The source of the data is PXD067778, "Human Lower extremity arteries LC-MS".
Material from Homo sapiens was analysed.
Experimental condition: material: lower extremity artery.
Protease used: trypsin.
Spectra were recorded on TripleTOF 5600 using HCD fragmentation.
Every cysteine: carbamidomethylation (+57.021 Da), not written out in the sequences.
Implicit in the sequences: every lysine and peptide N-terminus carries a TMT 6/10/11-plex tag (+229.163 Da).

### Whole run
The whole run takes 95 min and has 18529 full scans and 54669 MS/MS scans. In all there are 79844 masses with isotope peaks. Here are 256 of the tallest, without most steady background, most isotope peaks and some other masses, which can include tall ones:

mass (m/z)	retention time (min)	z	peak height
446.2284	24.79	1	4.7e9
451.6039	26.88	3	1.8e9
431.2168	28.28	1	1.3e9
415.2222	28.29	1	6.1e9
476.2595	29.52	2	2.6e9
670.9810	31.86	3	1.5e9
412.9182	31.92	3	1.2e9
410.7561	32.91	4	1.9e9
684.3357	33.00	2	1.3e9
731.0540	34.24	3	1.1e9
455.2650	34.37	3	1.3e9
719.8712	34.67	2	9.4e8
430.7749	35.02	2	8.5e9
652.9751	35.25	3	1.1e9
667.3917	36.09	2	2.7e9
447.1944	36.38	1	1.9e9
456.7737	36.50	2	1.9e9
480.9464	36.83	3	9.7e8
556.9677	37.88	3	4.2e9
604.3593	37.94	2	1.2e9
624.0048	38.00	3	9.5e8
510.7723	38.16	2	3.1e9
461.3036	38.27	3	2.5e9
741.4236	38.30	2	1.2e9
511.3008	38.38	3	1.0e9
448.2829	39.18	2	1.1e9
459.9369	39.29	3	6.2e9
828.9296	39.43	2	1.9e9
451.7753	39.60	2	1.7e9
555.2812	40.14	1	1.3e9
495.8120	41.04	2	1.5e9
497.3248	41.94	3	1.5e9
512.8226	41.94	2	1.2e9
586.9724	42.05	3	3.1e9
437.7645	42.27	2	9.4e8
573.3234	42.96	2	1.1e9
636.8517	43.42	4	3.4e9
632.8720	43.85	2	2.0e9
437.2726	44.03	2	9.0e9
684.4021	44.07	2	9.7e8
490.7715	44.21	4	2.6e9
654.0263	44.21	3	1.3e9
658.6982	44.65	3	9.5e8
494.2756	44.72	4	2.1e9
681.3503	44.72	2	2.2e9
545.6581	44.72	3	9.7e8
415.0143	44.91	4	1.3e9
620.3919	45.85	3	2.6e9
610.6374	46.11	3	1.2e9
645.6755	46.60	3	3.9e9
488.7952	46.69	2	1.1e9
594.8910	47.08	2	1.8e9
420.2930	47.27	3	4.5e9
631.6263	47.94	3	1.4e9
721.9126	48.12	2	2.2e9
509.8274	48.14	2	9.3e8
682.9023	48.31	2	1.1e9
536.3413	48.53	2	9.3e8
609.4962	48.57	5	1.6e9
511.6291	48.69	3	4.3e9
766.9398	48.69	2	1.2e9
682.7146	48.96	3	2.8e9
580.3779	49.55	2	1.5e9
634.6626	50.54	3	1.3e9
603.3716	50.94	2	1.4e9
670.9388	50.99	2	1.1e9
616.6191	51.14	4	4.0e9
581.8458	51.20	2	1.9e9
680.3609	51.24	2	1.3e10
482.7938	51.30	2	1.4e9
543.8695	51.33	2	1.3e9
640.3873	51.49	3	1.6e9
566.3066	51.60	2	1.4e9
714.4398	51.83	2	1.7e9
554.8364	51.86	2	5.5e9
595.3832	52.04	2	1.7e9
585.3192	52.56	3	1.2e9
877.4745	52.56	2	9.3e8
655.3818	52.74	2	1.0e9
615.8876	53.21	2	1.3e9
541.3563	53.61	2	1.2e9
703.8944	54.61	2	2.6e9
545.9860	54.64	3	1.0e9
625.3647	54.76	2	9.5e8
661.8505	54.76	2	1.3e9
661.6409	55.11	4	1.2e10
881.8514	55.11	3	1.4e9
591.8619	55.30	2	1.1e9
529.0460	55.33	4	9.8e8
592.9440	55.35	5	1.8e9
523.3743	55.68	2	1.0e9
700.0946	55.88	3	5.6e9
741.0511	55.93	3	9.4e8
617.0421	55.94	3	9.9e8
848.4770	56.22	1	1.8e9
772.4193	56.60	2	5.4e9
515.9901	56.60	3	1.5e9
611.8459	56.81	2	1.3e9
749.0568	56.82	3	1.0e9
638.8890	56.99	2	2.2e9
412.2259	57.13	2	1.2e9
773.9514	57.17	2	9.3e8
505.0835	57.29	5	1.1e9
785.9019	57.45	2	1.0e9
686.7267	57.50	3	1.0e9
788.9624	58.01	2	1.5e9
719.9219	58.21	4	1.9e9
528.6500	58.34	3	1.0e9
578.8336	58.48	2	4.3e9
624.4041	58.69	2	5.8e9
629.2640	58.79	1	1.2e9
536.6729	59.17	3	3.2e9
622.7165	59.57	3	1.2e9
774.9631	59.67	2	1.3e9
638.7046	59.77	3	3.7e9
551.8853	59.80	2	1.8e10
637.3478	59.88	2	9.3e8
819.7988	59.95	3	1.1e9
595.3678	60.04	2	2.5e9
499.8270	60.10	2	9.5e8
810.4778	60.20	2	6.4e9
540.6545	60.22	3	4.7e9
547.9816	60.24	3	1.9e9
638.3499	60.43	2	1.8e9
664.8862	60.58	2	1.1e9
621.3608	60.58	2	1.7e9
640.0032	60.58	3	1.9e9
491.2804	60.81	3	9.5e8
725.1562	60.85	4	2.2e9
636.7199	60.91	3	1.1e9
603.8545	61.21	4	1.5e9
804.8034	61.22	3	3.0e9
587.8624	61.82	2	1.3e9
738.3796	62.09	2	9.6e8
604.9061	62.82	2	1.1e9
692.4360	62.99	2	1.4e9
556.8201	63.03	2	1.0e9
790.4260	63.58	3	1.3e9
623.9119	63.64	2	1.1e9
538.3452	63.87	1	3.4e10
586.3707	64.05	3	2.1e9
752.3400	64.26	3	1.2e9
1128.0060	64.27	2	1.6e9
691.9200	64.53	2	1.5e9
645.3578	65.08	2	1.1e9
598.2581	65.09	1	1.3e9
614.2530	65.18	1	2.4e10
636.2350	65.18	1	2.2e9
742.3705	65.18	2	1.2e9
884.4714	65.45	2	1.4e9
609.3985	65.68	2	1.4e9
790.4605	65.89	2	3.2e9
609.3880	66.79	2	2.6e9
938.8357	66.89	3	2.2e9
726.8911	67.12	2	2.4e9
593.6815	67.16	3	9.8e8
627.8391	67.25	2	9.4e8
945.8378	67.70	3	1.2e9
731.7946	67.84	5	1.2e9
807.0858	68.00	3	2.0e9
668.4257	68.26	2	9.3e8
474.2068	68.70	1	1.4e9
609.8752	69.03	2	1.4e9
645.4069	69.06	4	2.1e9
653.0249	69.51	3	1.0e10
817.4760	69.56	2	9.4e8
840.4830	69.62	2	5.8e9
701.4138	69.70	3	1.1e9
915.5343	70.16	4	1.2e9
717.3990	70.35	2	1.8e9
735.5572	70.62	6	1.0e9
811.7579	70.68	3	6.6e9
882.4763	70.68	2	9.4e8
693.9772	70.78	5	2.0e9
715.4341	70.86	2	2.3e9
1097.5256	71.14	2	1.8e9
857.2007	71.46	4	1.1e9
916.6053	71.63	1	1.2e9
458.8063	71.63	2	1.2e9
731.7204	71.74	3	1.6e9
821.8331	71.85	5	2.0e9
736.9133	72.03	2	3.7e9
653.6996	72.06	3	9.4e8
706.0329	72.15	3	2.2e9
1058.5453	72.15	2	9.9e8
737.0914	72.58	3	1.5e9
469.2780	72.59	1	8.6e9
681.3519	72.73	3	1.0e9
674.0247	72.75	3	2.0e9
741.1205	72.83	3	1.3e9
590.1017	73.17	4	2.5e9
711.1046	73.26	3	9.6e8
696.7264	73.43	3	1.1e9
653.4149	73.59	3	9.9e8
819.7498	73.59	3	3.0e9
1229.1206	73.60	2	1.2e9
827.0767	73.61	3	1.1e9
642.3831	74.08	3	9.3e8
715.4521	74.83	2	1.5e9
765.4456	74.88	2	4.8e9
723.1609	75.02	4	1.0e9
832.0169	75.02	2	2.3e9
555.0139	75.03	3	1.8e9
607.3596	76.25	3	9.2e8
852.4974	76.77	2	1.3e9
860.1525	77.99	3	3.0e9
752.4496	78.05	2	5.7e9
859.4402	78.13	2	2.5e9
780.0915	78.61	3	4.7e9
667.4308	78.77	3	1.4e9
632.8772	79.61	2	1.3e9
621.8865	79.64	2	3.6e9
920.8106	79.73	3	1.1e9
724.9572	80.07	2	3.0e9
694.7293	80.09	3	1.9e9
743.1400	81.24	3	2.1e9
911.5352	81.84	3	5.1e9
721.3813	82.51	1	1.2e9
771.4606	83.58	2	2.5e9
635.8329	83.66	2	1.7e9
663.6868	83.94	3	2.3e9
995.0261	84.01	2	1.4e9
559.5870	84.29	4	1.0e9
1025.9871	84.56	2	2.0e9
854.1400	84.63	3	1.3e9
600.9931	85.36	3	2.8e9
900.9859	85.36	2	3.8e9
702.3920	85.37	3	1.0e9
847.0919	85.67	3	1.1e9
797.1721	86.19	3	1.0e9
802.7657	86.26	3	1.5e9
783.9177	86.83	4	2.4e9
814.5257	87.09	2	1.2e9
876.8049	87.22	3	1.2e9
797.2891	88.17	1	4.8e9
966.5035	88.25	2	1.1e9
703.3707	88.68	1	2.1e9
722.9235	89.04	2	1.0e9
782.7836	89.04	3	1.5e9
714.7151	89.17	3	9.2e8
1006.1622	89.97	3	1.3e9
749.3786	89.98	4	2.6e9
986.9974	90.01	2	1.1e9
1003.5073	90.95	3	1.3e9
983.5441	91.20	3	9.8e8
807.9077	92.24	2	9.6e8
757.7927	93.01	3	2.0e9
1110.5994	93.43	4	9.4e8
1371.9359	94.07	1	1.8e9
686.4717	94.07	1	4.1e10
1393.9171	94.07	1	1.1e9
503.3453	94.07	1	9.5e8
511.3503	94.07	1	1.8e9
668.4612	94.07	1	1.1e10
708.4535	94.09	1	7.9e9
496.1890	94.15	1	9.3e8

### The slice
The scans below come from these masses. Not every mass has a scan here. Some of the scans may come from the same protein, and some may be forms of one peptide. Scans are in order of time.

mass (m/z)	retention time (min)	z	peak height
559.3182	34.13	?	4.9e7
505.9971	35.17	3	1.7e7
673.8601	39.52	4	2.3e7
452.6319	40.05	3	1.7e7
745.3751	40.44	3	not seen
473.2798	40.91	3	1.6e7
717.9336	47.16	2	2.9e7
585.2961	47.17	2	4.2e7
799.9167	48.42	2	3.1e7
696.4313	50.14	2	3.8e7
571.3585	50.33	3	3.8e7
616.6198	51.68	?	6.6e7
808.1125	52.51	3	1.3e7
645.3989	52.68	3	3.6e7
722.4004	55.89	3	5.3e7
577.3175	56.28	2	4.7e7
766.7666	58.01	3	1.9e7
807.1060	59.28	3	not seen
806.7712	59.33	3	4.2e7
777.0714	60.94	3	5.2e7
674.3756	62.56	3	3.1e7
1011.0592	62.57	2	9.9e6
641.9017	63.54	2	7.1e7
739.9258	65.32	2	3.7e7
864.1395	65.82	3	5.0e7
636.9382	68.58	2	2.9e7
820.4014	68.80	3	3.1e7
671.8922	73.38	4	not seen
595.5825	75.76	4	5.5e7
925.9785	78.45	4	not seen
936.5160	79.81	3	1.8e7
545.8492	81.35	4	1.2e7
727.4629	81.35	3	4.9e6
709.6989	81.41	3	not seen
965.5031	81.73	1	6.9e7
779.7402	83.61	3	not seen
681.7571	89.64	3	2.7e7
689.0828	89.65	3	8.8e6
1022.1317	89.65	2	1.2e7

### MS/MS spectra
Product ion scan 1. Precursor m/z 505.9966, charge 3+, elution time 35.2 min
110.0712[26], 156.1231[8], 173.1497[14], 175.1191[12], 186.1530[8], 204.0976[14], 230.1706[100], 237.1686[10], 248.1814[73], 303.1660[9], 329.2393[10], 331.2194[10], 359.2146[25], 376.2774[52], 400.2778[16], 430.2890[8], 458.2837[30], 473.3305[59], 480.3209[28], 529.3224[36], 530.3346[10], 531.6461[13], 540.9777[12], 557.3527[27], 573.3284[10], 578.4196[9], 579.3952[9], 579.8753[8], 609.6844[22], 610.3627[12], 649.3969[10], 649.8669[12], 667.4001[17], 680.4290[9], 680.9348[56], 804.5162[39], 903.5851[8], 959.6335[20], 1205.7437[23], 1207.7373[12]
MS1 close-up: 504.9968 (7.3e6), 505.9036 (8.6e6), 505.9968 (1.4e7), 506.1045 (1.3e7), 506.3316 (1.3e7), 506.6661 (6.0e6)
Peptide matches:
#1 EVVPEKK: 0.85
Protein: Titin (TTN, Q8WZ42)
Explained peaks:
* 230.17 = cleaved tag
* 331.22 = a1
* 359.21 = b1
* 376.28 = y1
* 430.29 = a2
* 458.28 = b2
* 480.32 = y4++
* 557.35 = b3
* 579.40 = y6++
* 959.63 = y4

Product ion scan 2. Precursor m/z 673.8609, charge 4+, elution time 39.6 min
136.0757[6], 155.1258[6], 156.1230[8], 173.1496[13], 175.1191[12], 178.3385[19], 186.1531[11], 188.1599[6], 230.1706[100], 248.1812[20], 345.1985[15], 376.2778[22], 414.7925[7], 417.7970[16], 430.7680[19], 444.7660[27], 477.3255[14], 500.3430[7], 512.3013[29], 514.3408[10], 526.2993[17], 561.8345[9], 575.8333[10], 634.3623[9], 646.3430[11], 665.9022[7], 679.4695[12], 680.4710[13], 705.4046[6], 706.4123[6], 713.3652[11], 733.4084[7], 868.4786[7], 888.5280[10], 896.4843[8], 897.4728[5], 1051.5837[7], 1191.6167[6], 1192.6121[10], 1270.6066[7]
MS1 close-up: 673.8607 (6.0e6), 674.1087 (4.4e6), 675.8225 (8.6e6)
Peptide matches:
#1 DKGEYVCDCGTDKTK: 0.99
Protein: Titin (TTN, Q8WZ42)
Explained peaks:
* 136.08 = Y immonium
* 230.17 = cleaved tag
* 345.20 = b1
* 376.28 = y1
* 417.80 = y3++
* 444.77 = b4++
* 477.33 = y2
* 526.30 = b5++
* 575.83 = b6++
* 634.36 = y7++
* 713.37 = b8++
* 888.53 = b4
* 1051.58 = b5

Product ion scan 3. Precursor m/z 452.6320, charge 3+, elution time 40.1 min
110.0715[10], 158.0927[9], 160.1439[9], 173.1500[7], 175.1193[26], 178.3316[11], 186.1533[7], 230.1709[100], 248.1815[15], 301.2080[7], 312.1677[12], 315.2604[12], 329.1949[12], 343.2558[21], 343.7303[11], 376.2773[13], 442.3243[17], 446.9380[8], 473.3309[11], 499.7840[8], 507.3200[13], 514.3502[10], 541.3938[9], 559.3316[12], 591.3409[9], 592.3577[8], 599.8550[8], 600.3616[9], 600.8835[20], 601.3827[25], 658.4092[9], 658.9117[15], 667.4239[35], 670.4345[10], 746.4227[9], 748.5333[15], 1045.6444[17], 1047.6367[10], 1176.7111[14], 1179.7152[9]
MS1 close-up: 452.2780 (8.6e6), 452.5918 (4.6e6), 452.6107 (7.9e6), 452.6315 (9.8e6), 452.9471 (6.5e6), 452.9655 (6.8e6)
Peptide matches:
#1 IVVEKPGR: 0.99
Protein: Titin (TTN, Q8WZ42)
Explained peaks:
* 158.09 = y1-NH3
* 175.12 = y1
* 230.17 = cleaved tag
* 312.17 = y3-NH3
* 315.26 = a1
* 329.19 = y3
* 343.26 = b1
* 343.73 = y4++
* 442.32 = b2
* 507.32 = y7++
* 514.35 = b5++
* 541.39 = b3
* 670.43 = b4

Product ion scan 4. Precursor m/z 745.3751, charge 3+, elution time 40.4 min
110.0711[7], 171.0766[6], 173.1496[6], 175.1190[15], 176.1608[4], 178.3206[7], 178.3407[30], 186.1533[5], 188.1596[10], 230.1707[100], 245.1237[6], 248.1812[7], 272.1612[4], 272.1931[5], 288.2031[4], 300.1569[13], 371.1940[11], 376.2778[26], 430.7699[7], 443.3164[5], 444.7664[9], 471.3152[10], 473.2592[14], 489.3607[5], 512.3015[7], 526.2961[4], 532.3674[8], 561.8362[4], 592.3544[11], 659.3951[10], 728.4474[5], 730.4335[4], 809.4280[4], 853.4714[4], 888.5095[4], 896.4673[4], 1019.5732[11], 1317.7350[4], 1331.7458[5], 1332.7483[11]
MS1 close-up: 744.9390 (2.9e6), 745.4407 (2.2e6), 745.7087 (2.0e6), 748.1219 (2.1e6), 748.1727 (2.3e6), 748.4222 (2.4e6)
Relative to scan 2, the neutral mass is about 458.31 Da lighter. Shared peaks include that scan's b4++, b5++ and y1.
Peptide matches:
#1 DKGEYVCDCGTDK: 0.90
Protein: Titin (TTN, Q8WZ42)
Explained peaks:
* 230.17 = cleaved tag
* 376.28 = y1
* 444.77 = b4++
* 526.30 = b5++
* 592.35 = y3

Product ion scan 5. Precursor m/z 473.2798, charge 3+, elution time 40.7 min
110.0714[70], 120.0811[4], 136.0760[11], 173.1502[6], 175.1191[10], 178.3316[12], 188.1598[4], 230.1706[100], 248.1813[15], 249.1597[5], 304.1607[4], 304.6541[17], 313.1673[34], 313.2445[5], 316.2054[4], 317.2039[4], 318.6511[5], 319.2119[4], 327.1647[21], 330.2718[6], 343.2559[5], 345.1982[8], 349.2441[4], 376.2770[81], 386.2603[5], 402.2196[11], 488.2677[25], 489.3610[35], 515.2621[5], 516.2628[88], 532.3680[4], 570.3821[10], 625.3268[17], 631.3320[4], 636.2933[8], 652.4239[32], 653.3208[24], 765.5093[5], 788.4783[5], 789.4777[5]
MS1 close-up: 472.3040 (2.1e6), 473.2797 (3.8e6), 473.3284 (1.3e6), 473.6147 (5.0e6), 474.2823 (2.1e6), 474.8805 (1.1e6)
Peptide matches:
#1 DGNHLYLK: 0.99
Protein: Titin (TTN, Q8WZ42)
Explained peaks:
* 110.07 = H immonium
* 136.08 = Y immonium
* 230.17 = cleaved tag
* 317.20 = a1
* 318.65 = b4-NH3++
* 327.16 = b4++
* 345.20 = b1
* 376.28 = y1
* 402.22 = b2
* 488.27 = a3
* 489.36 = y2
* 516.26 = b3
* 625.33 = a4
* 636.29 = b4-NH3
* 652.42 = y3
* 653.32 = b4
* 765.51 = y4

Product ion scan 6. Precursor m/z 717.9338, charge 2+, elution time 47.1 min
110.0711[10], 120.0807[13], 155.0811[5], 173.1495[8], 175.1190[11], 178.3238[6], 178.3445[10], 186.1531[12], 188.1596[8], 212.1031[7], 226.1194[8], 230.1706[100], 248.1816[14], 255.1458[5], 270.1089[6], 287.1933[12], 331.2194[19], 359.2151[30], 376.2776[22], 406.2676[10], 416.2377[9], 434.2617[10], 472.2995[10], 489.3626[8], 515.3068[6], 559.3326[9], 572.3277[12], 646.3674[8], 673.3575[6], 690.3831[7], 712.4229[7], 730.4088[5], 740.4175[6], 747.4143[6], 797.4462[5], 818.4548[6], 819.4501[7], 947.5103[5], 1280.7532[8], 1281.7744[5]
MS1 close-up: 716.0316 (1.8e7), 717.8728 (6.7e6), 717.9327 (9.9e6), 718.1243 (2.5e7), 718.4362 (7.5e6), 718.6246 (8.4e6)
Peptide matches:
#1 ELSSTAQLK: 0.99
Protein: Titin (TTN, Q8WZ42)
Explained peaks:
* 230.17 = cleaved tag
* 331.22 = a1
* 359.22 = b1
* 376.28 = y1
* 472.30 = b2
* 489.36 = y2
* 559.33 = b3
* 646.37 = b4
* 747.41 = b5
* 818.45 = b6

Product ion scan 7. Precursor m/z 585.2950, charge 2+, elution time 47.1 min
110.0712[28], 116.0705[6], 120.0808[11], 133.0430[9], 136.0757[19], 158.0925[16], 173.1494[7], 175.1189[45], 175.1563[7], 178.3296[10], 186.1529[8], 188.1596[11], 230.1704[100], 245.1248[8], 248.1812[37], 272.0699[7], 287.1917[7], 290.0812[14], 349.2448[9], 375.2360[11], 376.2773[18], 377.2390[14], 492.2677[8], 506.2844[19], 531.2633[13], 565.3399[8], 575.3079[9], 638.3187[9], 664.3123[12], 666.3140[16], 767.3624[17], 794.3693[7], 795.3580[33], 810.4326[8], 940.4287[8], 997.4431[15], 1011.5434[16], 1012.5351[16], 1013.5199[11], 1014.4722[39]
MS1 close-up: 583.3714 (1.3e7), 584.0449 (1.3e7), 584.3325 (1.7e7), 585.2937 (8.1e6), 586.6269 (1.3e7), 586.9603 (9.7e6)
Peptide matches:
#1 FECELSR: 0.99
Protein: Titin (TTN, Q8WZ42)
Explained peaks:
* 120.08 = F immonium
* 133.04 = C(cam) immonium
* 158.09 = y1-NH3
* 175.12 = y1
* 230.17 = cleaved tag
* 245.12 = y2-NH3
* 349.24 = a1
* 375.24 = y3
* 377.24 = b1
* 506.28 = b2
* 638.32 = a3
* 664.31 = y5
* 666.31 = b3
* 767.36 = a4
* 795.36 = b4

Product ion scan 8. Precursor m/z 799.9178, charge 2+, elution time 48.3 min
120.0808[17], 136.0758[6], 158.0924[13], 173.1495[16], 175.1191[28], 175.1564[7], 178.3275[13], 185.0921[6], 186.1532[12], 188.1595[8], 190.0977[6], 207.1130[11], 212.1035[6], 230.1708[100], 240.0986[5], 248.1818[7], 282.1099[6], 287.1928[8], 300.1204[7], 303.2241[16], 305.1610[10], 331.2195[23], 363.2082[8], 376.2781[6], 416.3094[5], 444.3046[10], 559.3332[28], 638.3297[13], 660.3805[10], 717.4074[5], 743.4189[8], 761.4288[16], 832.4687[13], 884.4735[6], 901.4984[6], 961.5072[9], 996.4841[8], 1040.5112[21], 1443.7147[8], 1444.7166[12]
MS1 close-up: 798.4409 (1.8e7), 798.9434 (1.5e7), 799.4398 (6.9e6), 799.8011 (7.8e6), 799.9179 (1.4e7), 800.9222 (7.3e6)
Peptide matches:
#1 TIDTTAEQTSFR: 0.99
Protein: Titin (TTN, Q8WZ42)
Explained peaks:
* 120.08 = F immonium
* 158.09 = y1-NH3
* 175.12 = y1
* 230.17 = cleaved tag
* 303.22 = a1
* 305.16 = y2-NH3
* 331.22 = b1
* 416.31 = a2
* 444.30 = b2
* 559.33 = b3
* 638.33 = y5
* 660.38 = b4
* 743.42 = b5-H2O
* 761.43 = b5
* 832.47 = b6
* 961.51 = b7
* 1040.51 = y9

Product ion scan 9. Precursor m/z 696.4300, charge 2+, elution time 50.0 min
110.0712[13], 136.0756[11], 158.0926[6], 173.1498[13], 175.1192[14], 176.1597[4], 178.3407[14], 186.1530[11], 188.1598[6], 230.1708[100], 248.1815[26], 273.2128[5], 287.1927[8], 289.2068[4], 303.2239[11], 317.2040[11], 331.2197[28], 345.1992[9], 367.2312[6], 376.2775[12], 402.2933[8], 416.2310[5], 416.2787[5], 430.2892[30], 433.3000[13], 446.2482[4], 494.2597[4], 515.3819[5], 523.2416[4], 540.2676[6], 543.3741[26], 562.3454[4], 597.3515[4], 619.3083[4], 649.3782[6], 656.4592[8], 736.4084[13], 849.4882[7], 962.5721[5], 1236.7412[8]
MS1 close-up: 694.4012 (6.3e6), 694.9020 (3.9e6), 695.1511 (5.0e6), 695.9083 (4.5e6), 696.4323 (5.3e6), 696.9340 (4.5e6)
Peptide matches:
#1 TVLISSEGK: 0.99
Protein: Titin (TTN, Q8WZ42)
Explained peaks:
* 230.17 = cleaved tag
* 303.22 = a1
* 331.22 = b1
* 376.28 = y1
* 402.29 = a2
* 430.29 = b2
* 433.30 = y2
* 515.38 = a3
* 543.37 = b3
* 562.35 = y3
* 649.38 = y4
* 656.46 = b4
* 736.41 = y5
* 849.49 = y6
* 962.57 = y7

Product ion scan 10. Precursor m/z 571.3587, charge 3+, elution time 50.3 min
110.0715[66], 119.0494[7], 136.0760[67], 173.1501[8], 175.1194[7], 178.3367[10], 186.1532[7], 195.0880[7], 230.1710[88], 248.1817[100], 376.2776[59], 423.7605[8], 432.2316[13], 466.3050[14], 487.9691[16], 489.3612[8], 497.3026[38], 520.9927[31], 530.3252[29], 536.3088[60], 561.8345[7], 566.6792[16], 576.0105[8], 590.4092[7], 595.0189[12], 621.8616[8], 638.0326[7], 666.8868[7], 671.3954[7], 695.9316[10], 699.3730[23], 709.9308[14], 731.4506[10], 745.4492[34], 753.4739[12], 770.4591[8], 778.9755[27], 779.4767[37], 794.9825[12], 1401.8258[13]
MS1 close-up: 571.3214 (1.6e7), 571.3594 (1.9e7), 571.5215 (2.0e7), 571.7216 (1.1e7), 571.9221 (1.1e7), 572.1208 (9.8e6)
Peptide matches:
#1 SDKGIYTLK: 0.99
Protein: Titin (TTN, Q8WZ42)
Explained peaks:
* 136.08 = Y immonium
* 230.17 = cleaved tag
* 376.28 = y1
* 423.76 = b4++
* 432.23 = b2
* 489.36 = y2
* 561.83 = b6++
* 590.41 = y3
* 753.47 = y4

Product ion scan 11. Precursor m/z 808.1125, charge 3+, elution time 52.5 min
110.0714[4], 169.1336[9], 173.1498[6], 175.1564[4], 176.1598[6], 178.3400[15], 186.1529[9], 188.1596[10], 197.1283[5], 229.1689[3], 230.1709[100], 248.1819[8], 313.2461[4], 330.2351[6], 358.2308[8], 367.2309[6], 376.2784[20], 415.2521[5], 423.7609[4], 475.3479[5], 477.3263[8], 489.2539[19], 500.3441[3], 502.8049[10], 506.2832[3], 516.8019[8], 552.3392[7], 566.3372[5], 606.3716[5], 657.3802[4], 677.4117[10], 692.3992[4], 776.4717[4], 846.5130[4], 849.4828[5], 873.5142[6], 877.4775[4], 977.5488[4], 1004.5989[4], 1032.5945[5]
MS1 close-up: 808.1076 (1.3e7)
Peptide matches:
#1 GSDKWVACGEPVAETK picked at isotope +1: 0.99
Protein: Titin (TTN, Q8WZ42)
Explained peaks:
* 230.17 = cleaved tag
* 376.28 = y1
* 415.25 = b4-NH3++
* 423.76 = b4++
* 477.33 = y2
* 489.25 = b3
* 516.80 = b5++
* 566.34 = b6++
* 606.37 = y3
* 677.41 = y4
* 776.47 = y5
* 846.51 = b4
* 1004.60 = a5
* 1032.59 = b5

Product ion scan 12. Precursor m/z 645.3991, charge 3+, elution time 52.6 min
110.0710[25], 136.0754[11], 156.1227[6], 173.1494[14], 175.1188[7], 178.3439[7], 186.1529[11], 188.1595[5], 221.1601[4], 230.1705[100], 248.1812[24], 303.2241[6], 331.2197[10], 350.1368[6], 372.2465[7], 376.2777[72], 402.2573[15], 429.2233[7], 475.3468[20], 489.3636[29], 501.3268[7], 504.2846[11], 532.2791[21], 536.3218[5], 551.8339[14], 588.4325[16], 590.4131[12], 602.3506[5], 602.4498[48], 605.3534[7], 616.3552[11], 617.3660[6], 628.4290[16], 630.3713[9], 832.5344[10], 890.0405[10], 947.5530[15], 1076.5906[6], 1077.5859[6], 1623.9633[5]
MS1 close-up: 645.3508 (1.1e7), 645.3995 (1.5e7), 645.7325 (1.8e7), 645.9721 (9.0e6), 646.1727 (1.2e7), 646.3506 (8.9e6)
Peptide matches:
#1 TAVEKDEITLK: 0.99
Protein: Titin (TTN, Q8WZ42)
Explained peaks:
* 230.17 = cleaved tag
* 303.22 = a1
* 331.22 = b1
* 376.28 = y1
* 402.26 = b2
* 489.36 = y2
* 501.33 = b3
* 551.83 = b6++
* 590.41 = y3
* 616.36 = b7++
* 630.37 = b4
* 832.53 = y5

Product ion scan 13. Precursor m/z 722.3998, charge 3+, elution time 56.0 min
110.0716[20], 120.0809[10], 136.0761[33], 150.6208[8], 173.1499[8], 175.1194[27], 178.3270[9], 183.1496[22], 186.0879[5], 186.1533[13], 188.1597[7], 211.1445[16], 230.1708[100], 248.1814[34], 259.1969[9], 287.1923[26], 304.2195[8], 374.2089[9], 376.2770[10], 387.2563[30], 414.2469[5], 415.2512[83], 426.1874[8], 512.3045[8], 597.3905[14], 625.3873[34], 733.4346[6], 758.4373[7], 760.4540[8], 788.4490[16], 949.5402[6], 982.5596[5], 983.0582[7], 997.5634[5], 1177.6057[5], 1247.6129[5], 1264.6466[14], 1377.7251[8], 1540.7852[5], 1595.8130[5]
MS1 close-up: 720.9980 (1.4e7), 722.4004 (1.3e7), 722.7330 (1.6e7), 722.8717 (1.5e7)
Peptide matches:
#1 GQPLYLSCELNKER: 0.99
Protein: Titin (TTN, Q8WZ42)
Explained peaks:
* 136.08 = Y immonium
* 175.12 = y1
* 183.15 = int(PL-CO)
* 211.14 = int(PL)
* 230.17 = cleaved tag
* 259.20 = a1
* 287.19 = b1
* 374.21 = int(PLY)
* 387.26 = a2
* 415.25 = b2
* 512.30 = b3
* 597.39 = a4
* 625.39 = b4
* 758.44 = y4-NH3
* 760.45 = a5
* 788.45 = b5
* 1177.61 = y7
* 1247.61 = y8-NH3
* 1264.65 = y8
* 1377.73 = y9
* 1540.79 = y10

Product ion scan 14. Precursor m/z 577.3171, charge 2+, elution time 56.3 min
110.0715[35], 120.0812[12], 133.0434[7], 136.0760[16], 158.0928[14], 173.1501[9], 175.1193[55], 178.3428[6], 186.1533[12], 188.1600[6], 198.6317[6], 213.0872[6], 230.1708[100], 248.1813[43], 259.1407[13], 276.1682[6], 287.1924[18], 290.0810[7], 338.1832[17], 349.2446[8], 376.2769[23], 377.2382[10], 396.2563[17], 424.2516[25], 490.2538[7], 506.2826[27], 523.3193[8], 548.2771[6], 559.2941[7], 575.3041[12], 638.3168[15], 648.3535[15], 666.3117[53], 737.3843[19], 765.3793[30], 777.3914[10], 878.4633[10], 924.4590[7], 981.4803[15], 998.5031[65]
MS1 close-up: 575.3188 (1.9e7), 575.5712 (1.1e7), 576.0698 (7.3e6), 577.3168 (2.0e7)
Peptide matches:
#1 FECVLTR: 0.99
Protein: Titin (TTN, Q8WZ42)
Explained peaks:
* 120.08 = F immonium
* 133.04 = C(cam) immonium
* 158.09 = y1-NH3
* 175.12 = y1
* 230.17 = cleaved tag
* 259.14 = y2-NH3
* 276.17 = y2
* 349.24 = a1
* 377.24 = b1
* 506.28 = b2
* 638.32 = a3
* 648.35 = y5
* 666.31 = b3
* 737.38 = a4
* 765.38 = b4
* 777.39 = y6
* 878.46 = b5

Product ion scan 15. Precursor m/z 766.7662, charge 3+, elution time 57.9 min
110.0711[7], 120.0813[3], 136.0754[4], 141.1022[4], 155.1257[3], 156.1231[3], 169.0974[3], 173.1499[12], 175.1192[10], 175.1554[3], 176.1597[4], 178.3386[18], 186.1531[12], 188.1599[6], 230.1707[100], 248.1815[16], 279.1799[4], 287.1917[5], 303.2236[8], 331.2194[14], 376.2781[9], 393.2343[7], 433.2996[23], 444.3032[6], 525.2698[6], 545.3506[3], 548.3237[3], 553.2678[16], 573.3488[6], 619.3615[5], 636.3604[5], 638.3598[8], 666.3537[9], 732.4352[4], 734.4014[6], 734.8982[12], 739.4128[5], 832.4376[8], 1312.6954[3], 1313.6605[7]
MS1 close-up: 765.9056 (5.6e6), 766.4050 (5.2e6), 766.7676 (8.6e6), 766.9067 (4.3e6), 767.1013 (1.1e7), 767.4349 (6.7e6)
Peptide matches:
#1 TLESGDKYDVIADGK: 0.99
Protein: Titin (TTN, Q8WZ42)
Explained peaks:
* 136.08 = Y immonium
* 230.17 = cleaved tag
* 303.22 = a1
* 331.22 = b1
* 376.28 = y1
* 433.30 = y2
* 444.30 = b2
* 545.35 = a3
* 548.32 = y3
* 573.35 = b3
* 619.36 = y4
* 636.36 = int(DKY)
* 732.44 = y5
* 734.40 = b9++
* 832.44 = b6

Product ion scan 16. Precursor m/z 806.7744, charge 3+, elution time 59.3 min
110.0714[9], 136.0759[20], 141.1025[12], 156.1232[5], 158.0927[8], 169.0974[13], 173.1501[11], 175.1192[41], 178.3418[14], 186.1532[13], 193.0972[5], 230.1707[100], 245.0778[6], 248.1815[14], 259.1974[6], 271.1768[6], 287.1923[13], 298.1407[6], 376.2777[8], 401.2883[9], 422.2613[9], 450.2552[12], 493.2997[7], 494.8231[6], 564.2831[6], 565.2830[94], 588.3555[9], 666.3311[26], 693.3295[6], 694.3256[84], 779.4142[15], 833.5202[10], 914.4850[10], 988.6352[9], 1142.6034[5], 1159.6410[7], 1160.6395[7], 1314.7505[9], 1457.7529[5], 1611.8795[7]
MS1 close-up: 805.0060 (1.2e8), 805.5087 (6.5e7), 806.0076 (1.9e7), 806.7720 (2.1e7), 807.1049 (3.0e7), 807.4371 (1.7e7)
Peptide matches:
#1 GYDEIPAEPNDKTEILR: 0.99
Protein: Titin (TTN, Q8WZ42)
Explained peaks:
* 136.08 = Y immonium
* 141.10 = int(PA-CO)
* 158.09 = y1-NH3
* 169.10 = int(PA)
* 175.12 = y1
* 230.17 = cleaved tag
* 245.08 = int(DE)
* 259.20 = a1
* 271.18 = y2-NH3
* 287.19 = b1
* 298.14 = int(PAE)
* 401.29 = y3
* 422.26 = a2
* 450.26 = b2
* 494.82 = y6++
* 565.28 = b3
* 588.36 = int(KTE)
* 666.33 = a4
* 694.33 = b4
* 914.49 = int(PNDKTE)
* 988.64 = y6
* 1314.75 = y9
* 1611.88 = y12

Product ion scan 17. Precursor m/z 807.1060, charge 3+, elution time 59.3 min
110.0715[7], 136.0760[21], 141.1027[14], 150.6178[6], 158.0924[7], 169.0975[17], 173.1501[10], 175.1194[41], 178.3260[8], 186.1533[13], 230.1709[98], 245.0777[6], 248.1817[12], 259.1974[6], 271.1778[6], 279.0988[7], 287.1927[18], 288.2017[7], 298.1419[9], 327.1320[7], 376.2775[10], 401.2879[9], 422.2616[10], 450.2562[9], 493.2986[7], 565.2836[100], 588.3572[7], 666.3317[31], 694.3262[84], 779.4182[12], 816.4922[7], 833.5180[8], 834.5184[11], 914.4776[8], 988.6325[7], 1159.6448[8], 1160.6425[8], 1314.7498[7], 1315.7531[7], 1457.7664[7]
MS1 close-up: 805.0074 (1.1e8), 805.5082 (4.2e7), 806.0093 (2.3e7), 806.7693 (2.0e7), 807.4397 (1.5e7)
Peptide matches:
#1 GYDEIPAEPNDKTEILR picked at isotope +1: 0.98
Protein: Titin (TTN, Q8WZ42)
Explained peaks:
* 136.08 = Y immonium
* 141.10 = int(PA-CO)
* 158.09 = y1-NH3
* 169.10 = int(PA)
* 175.12 = y1
* 230.17 = cleaved tag
* 245.08 = int(DE)
* 259.20 = a1
* 271.18 = y2-NH3
* 279.10 = int(YD)
* 287.19 = b1
* 288.20 = y2
* 298.14 = int(PAE)
* 327.13 = int(PND)
* 401.29 = y3
* 422.26 = a2
* 450.26 = b2
* 565.28 = b3
* 588.36 = int(KTE)
* 666.33 = a4
* 694.33 = b4
* 914.48 = int(PNDKTE)
* 988.63 = y6
* 1314.75 = y9
* 1315.75 = y9 iso1

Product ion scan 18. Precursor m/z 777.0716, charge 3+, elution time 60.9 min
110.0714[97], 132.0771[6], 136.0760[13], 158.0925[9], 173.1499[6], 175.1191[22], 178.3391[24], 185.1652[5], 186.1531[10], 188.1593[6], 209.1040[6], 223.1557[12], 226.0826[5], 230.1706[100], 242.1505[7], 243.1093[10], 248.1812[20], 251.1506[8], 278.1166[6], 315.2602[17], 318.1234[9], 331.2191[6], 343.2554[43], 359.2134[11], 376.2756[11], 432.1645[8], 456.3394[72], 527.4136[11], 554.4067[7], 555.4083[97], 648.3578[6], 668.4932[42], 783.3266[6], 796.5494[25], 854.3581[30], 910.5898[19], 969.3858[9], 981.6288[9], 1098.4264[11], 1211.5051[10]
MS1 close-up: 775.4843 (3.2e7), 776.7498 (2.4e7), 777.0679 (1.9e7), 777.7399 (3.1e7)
Peptide matches:
#1 ILVIQNAHLEDAGNYNCR: 0.99
Protein: Titin (TTN, Q8WZ42)
Explained peaks:
* 110.07 = H immonium
* 136.08 = Y immonium
* 158.09 = y1-NH3
* 175.12 = y1
* 209.10 = int(AH)
* 223.16 = int(HL-CO)
* 230.17 = cleaved tag
* 242.15 = int(IQ)
* 243.11 = int(QN)
* 251.15 = int(HL)
* 315.26 = a1
* 318.12 = y2-NH3
* 343.26 = b1
* 432.16 = y3-NH3
* 456.34 = b2
* 527.41 = a3
* 555.41 = b3
* 668.49 = b4
* 783.33 = y6
* 796.55 = b5
* 854.36 = y7
* 910.59 = b6
* 969.39 = y8
* 981.63 = b7
* 1098.43 = y9
* 1211.51 = y10

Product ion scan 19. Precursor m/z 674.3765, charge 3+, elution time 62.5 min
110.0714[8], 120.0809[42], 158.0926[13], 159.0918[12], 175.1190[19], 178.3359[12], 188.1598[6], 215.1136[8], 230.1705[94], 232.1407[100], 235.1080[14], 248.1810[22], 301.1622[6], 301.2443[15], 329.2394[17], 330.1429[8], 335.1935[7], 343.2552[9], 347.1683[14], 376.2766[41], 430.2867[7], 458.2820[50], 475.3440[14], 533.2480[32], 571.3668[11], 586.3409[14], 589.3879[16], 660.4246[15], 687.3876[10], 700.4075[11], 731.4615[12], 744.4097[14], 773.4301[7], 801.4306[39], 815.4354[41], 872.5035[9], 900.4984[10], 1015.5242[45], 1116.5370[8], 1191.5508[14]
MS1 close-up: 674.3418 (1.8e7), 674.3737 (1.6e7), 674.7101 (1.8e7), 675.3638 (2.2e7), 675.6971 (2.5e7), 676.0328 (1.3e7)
Peptide matches:
#1 LDQTGGVDFQAANVK: 0.99
Protein: Titin (TTN, Q8WZ42)
Explained peaks:
* 120.08 = F immonium
* 230.17 = cleaved tag
* 343.26 = b1
* 376.28 = y1
* 430.29 = a2
* 458.28 = b2
* 475.34 = y2
* 586.34 = b3
* 589.39 = y3
* 660.42 = y4
* 687.39 = b4
* 731.46 = y5
* 744.41 = b5
* 801.43 = b6
* 872.50 = a7
* 900.50 = b7
* 1015.52 = b8

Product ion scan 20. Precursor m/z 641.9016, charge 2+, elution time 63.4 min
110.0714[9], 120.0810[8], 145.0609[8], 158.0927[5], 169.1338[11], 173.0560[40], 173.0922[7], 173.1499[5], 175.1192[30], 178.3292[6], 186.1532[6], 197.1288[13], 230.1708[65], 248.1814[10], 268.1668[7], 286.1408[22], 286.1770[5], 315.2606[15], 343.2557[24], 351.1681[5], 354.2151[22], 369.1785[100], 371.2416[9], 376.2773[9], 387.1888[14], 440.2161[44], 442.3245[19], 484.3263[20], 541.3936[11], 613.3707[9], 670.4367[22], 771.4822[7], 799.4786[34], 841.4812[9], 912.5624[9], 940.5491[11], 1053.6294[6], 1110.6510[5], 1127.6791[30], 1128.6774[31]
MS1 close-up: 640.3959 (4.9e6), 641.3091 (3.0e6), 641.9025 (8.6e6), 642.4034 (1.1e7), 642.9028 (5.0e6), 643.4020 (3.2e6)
Peptide matches:
#1 LVVEELPVR: 0.99
Protein: Titin (TTN, Q8WZ42)
Explained peaks:
* 158.09 = y1-NH3
* 175.12 = y1
* 230.17 = cleaved tag
* 315.26 = a1
* 343.26 = b1
* 354.22 = y3-NH3
* 371.24 = y3
* 442.32 = b2
* 484.33 = y4
* 541.39 = b3
* 613.37 = y5
* 670.44 = b4
* 771.48 = a5
* 799.48 = b5
* 841.48 = y7
* 912.56 = b6
* 940.55 = y8

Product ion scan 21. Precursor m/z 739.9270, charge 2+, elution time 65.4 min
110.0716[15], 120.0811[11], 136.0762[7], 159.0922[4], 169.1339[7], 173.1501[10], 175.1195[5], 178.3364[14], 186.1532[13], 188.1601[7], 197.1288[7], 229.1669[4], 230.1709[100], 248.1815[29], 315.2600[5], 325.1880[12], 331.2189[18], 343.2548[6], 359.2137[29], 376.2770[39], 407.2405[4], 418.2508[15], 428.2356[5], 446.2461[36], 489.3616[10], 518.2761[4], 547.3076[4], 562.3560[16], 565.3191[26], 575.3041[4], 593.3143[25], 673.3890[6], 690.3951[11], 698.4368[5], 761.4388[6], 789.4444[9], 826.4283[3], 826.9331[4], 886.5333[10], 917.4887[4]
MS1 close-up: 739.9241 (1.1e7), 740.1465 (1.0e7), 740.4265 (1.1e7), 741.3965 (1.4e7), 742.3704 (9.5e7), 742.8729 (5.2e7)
Peptide matches:
#1 ESFPVQWK: 0.99
Protein: Titin (TTN, Q8WZ42)
Explained peaks:
* 120.08 = F immonium
* 159.09 = W immonium
* 169.13 = int(PV-CO)
* 197.13 = int(PV)
* 230.17 = cleaved tag
* 325.19 = int(PVQ)
* 331.22 = a1
* 359.21 = b1
* 376.28 = y1
* 418.25 = a2
* 428.24 = b2-H2O
* 446.25 = b2
* 562.36 = y2
* 565.32 = a3
* 575.30 = b3-H2O
* 593.31 = b3
* 673.39 = y3-NH3
* 886.53 = y5
* 917.49 = b6

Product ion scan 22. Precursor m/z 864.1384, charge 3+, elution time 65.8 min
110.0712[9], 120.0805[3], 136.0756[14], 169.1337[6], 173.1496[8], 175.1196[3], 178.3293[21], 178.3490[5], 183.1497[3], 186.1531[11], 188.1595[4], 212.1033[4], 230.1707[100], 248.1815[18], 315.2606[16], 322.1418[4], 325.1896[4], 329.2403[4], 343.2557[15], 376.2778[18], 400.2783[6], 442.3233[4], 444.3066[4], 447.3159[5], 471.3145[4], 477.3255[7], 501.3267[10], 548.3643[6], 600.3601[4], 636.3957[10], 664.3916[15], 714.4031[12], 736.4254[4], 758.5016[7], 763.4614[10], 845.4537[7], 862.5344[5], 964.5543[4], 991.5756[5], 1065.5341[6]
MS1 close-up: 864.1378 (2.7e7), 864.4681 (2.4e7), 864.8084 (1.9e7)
Peptide matches:
#1 VAAENMYGVGEPVQASPITAK: 0.99
Protein: Titin (TTN, Q8WZ42)
Explained peaks:
* 136.08 = Y immonium
* 230.17 = cleaved tag
* 325.19 = int(PVQ)
* 329.24 = b1
* 376.28 = y1
* 400.28 = b2
* 447.32 = y2
* 471.31 = b3
* 548.36 = y3
* 600.36 = b4
* 714.40 = b5
* 758.50 = y5
* 1065.53 = b8

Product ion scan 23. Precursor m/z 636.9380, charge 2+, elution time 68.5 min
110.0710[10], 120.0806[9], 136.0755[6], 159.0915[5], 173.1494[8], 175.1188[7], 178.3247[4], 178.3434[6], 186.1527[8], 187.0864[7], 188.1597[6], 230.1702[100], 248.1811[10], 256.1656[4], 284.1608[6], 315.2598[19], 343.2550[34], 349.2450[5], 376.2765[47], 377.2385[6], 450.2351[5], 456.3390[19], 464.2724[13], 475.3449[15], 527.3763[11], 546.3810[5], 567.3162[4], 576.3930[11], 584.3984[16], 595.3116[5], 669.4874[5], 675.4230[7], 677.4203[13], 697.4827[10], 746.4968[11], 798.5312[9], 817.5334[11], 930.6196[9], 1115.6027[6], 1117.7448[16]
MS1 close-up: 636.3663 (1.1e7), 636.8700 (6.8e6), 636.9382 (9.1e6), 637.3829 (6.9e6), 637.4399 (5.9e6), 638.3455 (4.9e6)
Peptide matches:
#1 LLAGLTVK: 0.99
Protein: Titin (TTN, Q8WZ42)
Explained peaks:
* 230.17 = cleaved tag
* 315.26 = a1
* 343.26 = b1
* 376.28 = y1
* 456.34 = b2
* 475.34 = y2
* 527.38 = b3
* 576.39 = y3
* 584.40 = b4
* 669.49 = a5
* 697.48 = b5
* 746.50 = y5
* 798.53 = b6
* 817.53 = y6
* 930.62 = y7

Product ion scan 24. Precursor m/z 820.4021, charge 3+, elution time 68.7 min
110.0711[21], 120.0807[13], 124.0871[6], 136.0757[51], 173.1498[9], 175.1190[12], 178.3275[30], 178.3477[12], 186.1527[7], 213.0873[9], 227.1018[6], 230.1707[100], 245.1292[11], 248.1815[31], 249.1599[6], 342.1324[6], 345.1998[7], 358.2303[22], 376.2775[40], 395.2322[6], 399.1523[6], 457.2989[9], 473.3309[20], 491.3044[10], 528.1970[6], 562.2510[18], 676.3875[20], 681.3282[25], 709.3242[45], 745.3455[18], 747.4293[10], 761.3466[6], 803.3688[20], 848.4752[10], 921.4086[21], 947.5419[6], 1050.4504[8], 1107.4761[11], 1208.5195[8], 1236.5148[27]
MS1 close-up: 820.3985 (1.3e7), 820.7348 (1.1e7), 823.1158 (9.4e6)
Peptide matches:
#1 DCGFPDEGEYIVTAGQDK: 0.99
Protein: Titin (TTN, Q8WZ42)
Explained peaks:
* 120.08 = F immonium
* 136.08 = Y immonium
* 213.09 = int(PD)
* 230.17 = cleaved tag
* 245.13 = int(FP)
* 342.13 = int(PDE)
* 345.20 = b1
* 376.28 = y1
* 399.15 = int(PDEG)
* 491.30 = y2
* 528.20 = int(PDEGE)
* 562.25 = b3
* 676.39 = y4
* 681.33 = a4
* 709.32 = b4
* 747.43 = y5
* 848.48 = y6
* 921.41 = b6
* 947.54 = y7
* 1050.45 = b7
* 1107.48 = b8
* 1208.52 = a9
* 1236.51 = b9

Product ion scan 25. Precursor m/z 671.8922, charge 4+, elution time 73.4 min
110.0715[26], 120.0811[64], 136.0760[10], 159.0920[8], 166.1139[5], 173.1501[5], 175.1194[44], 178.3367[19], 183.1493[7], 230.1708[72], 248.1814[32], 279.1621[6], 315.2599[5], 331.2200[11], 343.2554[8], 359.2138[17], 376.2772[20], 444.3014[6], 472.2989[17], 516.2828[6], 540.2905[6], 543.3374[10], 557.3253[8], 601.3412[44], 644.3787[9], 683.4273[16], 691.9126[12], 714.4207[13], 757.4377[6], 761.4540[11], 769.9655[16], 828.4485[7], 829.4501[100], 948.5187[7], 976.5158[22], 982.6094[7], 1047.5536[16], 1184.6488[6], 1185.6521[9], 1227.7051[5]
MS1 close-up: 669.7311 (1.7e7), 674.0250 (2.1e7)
Peptide matches:
#1 EIELDFAVPLKDVTVPERR: 0.99
Protein: Titin (TTN, Q8WZ42)
Explained peaks:
* 120.08 = F immonium
* 166.11 = y2++
* 175.12 = y1
* 230.17 = cleaved tag
* 279.16 = y4++
* 331.22 = y2
* 359.21 = b1
* 444.30 = a2
* 472.30 = b2
* 540.29 = y4-NH3
* 601.34 = b3
* 683.43 = int(PLKD)
* 714.42 = b4
* 757.44 = y6
* 761.45 = y11-NH3++
* 769.97 = y11++
* 829.45 = b5
* 976.52 = b6
* 1047.55 = b7

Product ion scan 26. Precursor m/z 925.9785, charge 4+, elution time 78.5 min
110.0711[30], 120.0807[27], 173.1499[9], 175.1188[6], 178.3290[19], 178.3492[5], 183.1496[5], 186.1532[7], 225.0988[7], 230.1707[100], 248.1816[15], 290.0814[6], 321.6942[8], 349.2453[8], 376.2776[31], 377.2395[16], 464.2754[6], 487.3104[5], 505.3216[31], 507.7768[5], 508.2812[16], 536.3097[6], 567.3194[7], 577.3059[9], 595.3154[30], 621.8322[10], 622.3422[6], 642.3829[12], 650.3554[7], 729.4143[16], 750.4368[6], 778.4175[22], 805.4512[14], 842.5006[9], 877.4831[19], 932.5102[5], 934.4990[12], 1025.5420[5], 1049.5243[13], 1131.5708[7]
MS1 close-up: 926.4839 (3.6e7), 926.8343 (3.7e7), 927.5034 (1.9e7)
Peptide matches:
#1 FMSPLEDQTVKEGETATFVCELSHEK picked at isotope +1: 0.99
Protein: Titin (TTN, Q8WZ42)
Explained peaks:
* 110.07 = H immonium
* 120.08 = F immonium
* 225.10 = int(SH)
* 230.17 = cleaved tag
* 290.08 = int(CE)
* 321.69 = y3++
* 349.25 = a1
* 376.28 = y1
* 377.24 = b1
* 487.31 = y2-H2O
* 505.32 = y2
* 508.28 = b2
* 567.32 = a3
* 577.31 = b3-H2O
* 595.32 = b3
* 642.38 = y3
* 729.41 = y4
* 805.45 = b5
* 842.50 = y5
* 932.51 = b12++
* 934.50 = b6
* 1025.54 = b14++
* 1049.52 = b7
* 1131.57 = y7

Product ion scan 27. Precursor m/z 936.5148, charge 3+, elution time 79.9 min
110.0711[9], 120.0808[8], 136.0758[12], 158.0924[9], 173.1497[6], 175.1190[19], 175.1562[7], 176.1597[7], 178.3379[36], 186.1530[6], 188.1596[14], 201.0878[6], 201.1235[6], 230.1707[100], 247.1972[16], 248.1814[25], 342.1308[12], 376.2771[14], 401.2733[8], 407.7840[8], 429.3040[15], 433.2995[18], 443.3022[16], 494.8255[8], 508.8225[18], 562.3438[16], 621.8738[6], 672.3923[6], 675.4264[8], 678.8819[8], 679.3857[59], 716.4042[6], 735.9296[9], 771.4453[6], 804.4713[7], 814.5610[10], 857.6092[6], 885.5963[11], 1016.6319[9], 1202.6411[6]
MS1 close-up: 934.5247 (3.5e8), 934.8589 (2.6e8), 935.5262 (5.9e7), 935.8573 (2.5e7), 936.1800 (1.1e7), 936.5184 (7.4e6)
Peptide matches:
#1 IKNAMPEDIAEYAVEIEGK: 0.90
Protein: Titin (TTN, Q8WZ42)
Explained peaks:
* 136.08 = Y immonium
* 230.17 = cleaved tag
* 342.13 = int(PED)
* 376.28 = y1
* 407.78 = b3++
* 433.30 = y2
* 443.30 = b4++
* 508.82 = b5++
* 562.34 = y3
* 621.87 = b7++
* 675.43 = y4
* 679.39 = b8++
* 735.93 = b9++
* 771.45 = b10++
* 804.47 = y5
* 814.56 = b3
* 885.60 = b4
* 1016.63 = b5

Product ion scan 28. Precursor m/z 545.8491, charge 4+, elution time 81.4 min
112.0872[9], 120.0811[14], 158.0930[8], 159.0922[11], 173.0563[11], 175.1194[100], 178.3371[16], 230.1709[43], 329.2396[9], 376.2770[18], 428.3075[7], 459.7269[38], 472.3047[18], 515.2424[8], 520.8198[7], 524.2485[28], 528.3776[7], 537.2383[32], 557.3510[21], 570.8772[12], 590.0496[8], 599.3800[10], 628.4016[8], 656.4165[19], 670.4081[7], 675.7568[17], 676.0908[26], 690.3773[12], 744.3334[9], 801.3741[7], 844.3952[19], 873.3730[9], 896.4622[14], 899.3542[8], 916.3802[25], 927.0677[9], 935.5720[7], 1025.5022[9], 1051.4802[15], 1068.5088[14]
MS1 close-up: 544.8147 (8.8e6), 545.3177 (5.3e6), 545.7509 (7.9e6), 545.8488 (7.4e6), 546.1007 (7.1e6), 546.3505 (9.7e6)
Peptide matches:
#1 VVEVIRDWLVKPIR: 0.99
Protein: Titin (TTN, Q8WZ42)
Explained peaks:
* 112.09 = R-NH3 immonium
* 158.09 = y1-NH3
* 159.09 = W immonium
* 175.12 = y1
* 230.17 = cleaved tag
* 329.24 = b1
* 428.31 = b2
* 520.82 = b7++
* 557.35 = b3
* 570.88 = y7++
* 599.38 = b11+++
* 656.42 = b4
* 670.41 = b9++

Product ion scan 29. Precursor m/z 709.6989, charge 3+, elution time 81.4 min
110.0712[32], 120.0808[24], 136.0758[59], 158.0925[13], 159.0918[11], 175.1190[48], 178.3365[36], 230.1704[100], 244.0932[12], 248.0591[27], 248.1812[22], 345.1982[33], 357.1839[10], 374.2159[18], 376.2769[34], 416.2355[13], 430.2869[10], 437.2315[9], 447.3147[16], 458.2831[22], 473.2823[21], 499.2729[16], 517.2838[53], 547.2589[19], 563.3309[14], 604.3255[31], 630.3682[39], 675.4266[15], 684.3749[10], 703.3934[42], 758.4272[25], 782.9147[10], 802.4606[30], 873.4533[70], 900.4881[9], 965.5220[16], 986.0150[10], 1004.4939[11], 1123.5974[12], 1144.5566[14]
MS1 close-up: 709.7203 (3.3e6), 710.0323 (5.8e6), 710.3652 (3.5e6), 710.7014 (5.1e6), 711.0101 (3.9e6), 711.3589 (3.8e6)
Peptide matches:
#1 DATLQDMGTYVVMVGAAR: 0.99
Protein: Titin (TTN, Q8WZ42)
Explained peaks:
* 136.08 = Y immonium
* 158.09 = y1-NH3
* 175.12 = y1
* 230.17 = cleaved tag
* 244.09 = int(QD)
* 345.20 = b1
* 374.22 = y4
* 416.24 = b2
* 473.28 = y5
* 499.27 = b3-H2O
* 517.28 = b3
* 604.33 = y6
* 630.37 = b4
* 703.39 = y7
* 758.43 = b5
* 802.46 = y8
* 873.45 = b6
* 965.52 = y9
* 1004.49 = b7
* 1123.60 = y11
* 1144.56 = b9-H2O

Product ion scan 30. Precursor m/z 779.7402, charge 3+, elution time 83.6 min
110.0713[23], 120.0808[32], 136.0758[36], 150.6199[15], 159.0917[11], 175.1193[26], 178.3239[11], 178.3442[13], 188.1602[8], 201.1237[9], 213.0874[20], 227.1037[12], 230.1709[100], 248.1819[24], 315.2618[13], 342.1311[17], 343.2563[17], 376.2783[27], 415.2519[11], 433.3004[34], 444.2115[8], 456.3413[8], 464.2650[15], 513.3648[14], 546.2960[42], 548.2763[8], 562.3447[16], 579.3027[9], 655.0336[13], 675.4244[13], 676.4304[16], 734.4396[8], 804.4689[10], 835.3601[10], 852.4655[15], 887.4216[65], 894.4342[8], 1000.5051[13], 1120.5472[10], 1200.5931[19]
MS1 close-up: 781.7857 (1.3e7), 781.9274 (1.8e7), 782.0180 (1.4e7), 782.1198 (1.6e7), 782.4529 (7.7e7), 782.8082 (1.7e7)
Against scan 27, this peptide measures about 470.32 Da lighter. The peaks in common include that scan's y1, y2, y3, y4 and y5. Moved by the same mass: that scan's b5 to 546.30 (b3 here).
Peptide matches:
#1 NAMPEDIAEYAVEIEGK: 0.99
Protein: Titin (TTN, Q8WZ42)
Explained peaks:
* 136.08 = Y immonium
* 230.17 = cleaved tag
* 342.13 = int(PED)
* 376.28 = y1
* 415.25 = b2
* 433.30 = y2
* 546.30 = b3
* 562.34 = y3
* 675.42 = y4
* 804.47 = y5
* 887.42 = b6
* 1000.51 = b7
* 1200.59 = b9

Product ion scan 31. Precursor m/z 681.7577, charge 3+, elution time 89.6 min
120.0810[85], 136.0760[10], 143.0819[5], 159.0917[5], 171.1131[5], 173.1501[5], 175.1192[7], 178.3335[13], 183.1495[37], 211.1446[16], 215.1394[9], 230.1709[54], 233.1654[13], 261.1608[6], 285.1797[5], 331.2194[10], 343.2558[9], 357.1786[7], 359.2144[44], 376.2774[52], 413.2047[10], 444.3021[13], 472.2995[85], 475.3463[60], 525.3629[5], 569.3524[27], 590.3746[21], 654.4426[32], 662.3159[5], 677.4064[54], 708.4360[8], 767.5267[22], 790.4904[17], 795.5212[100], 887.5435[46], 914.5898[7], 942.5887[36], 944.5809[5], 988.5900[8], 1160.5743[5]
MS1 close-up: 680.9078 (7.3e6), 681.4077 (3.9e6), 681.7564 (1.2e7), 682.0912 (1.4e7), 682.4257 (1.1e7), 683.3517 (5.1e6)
Peptide matches:
#1 ELPLIFITPLSDVK: 0.99
Protein: Titin (TTN, Q8WZ42)
Explained peaks:
* 120.08 = F immonium
* 183.15 = int(LP-CO)
* 211.14 = int(LP)
* 215.14 = int(IT)
* 230.17 = cleaved tag
* 233.17 = int(IF-CO)
* 261.16 = int(IF)
* 331.22 = a1
* 359.21 = b1
* 376.28 = y1
* 413.20 = int(PLSD)
* 444.30 = a2
* 472.30 = b2
* 475.35 = y2
* 569.35 = b3
* 590.37 = y3
* 677.41 = y4
* 767.53 = a5
* 790.49 = y5
* 795.52 = b5
* 887.54 = y6
* 914.59 = a6
* 942.59 = b6
* 988.59 = y7

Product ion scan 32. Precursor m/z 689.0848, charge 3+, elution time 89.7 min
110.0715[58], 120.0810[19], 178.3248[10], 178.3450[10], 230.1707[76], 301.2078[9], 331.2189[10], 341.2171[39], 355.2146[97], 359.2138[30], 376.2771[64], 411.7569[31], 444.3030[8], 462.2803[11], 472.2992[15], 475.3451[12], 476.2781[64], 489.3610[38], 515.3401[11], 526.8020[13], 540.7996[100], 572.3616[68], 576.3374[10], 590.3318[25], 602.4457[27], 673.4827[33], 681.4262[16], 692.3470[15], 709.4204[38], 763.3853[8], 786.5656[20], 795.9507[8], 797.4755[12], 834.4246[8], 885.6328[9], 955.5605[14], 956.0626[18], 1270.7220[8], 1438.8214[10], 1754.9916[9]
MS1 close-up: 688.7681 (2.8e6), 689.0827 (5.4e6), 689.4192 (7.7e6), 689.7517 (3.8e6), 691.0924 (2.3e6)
Peptide matches:
#1 ELPLIFITPLSDVK and a sodium ion in place of a proton (+21.982 Da), position not fixed by the fragments: 0.40
Protein: Titin (TTN, Q8WZ42), if the peptide is right
Explained peaks:
* 120.08 = F immonium
* 230.17 = cleaved tag
* 331.22 = a1
* 359.21 = b1
* 376.28 = y1
* 444.30 = a2
* 472.30 = b2
* 475.35 = y2
* 797.48 = y12++
* 1270.72 = y9

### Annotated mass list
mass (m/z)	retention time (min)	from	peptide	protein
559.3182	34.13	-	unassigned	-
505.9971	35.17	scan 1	EVVPEKK	TTN
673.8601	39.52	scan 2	DKGEYVCDCGTDKTK	TTN
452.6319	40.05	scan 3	IVVEKPGR	TTN
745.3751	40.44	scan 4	DKGEYVCDCGTDK	TTN
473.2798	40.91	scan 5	DGNHLYLK	TTN
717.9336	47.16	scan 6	ELSSTAQLK	TTN
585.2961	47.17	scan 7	FECELSR	TTN
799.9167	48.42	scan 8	TIDTTAEQTSFR	TTN
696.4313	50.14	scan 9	TVLISSEGK	TTN
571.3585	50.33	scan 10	SDKGIYTLK	TTN
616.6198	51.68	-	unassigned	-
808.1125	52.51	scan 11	GSDKWVACGEPVAETK picked at isotope +1	TTN
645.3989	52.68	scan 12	TAVEKDEITLK	TTN
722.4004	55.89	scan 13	GQPLYLSCELNKER	TTN
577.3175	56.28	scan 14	FECVLTR	TTN
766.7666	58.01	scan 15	TLESGDKYDVIADGK	TTN
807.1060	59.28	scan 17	GYDEIPAEPNDKTEILR picked at isotope +1	TTN
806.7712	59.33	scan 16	GYDEIPAEPNDKTEILR	TTN
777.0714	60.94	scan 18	ILVIQNAHLEDAGNYNCR	TTN
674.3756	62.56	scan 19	LDQTGGVDFQAANVK	TTN
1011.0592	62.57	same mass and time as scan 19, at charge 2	LDQTGGVDFQAANVK	TTN
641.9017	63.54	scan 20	LVVEELPVR	TTN
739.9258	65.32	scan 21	ESFPVQWK	TTN
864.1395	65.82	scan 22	VAAENMYGVGEPVQASPITAK	TTN
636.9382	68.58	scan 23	LLAGLTVK	TTN
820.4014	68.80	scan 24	DCGFPDEGEYIVTAGQDK	TTN
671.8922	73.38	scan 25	EIELDFAVPLKDVTVPERR	TTN
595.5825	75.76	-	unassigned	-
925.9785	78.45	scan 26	FMSPLEDQTVKEGETATFVCELSHEK picked at isotope +1	TTN
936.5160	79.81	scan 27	IKNAMPEDIAEYAVEIEGK	TTN
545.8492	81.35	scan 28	VVEVIRDWLVKPIR	TTN
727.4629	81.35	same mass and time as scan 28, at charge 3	VVEVIRDWLVKPIR	TTN
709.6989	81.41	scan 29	DATLQDMGTYVVMVGAAR	TTN
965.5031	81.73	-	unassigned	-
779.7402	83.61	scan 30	NAMPEDIAEYAVEIEGK	TTN
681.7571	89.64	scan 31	ELPLIFITPLSDVK	TTN
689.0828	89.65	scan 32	ELPLIFITPLSDVK and a sodium ion in place of a proton (+21.982 Da), position not fixed by the fragments (only a guess)	TTN, if the peptide is right
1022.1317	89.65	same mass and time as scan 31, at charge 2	ELPLIFITPLSDVK	TTN

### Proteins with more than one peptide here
- Scans 1, 2, 3, 4, 5, 6, 7, 8, 9, 10, 11, 12, 13, 14, 15, 16, 17, 18, 19, 20, 21, 22, 23, 24, 25, 26, 27, 28, 29, 30 and 31: 30 peptides of Titin (TTN, Q8WZ42). These scans cover residues 11430-11436, 12132-12140, 12154-12167, 12177-12184, 12227-12240, 12268-12311, 12410-12428, 12432-12438, 12503-12528, 12545-12553, 12576-12584, 12600-12610, 12654-12668, 12764-12777, 13097-13111, 13320-13326, 13445-13462, 13505-13512, 13517-13531, 13539-13556, 13721-13738, 13971-13982, 14387-14395, 14557-14572, 14623-14630 and 14784-14804 of its 34350 residues. Scan 32 may belong here too.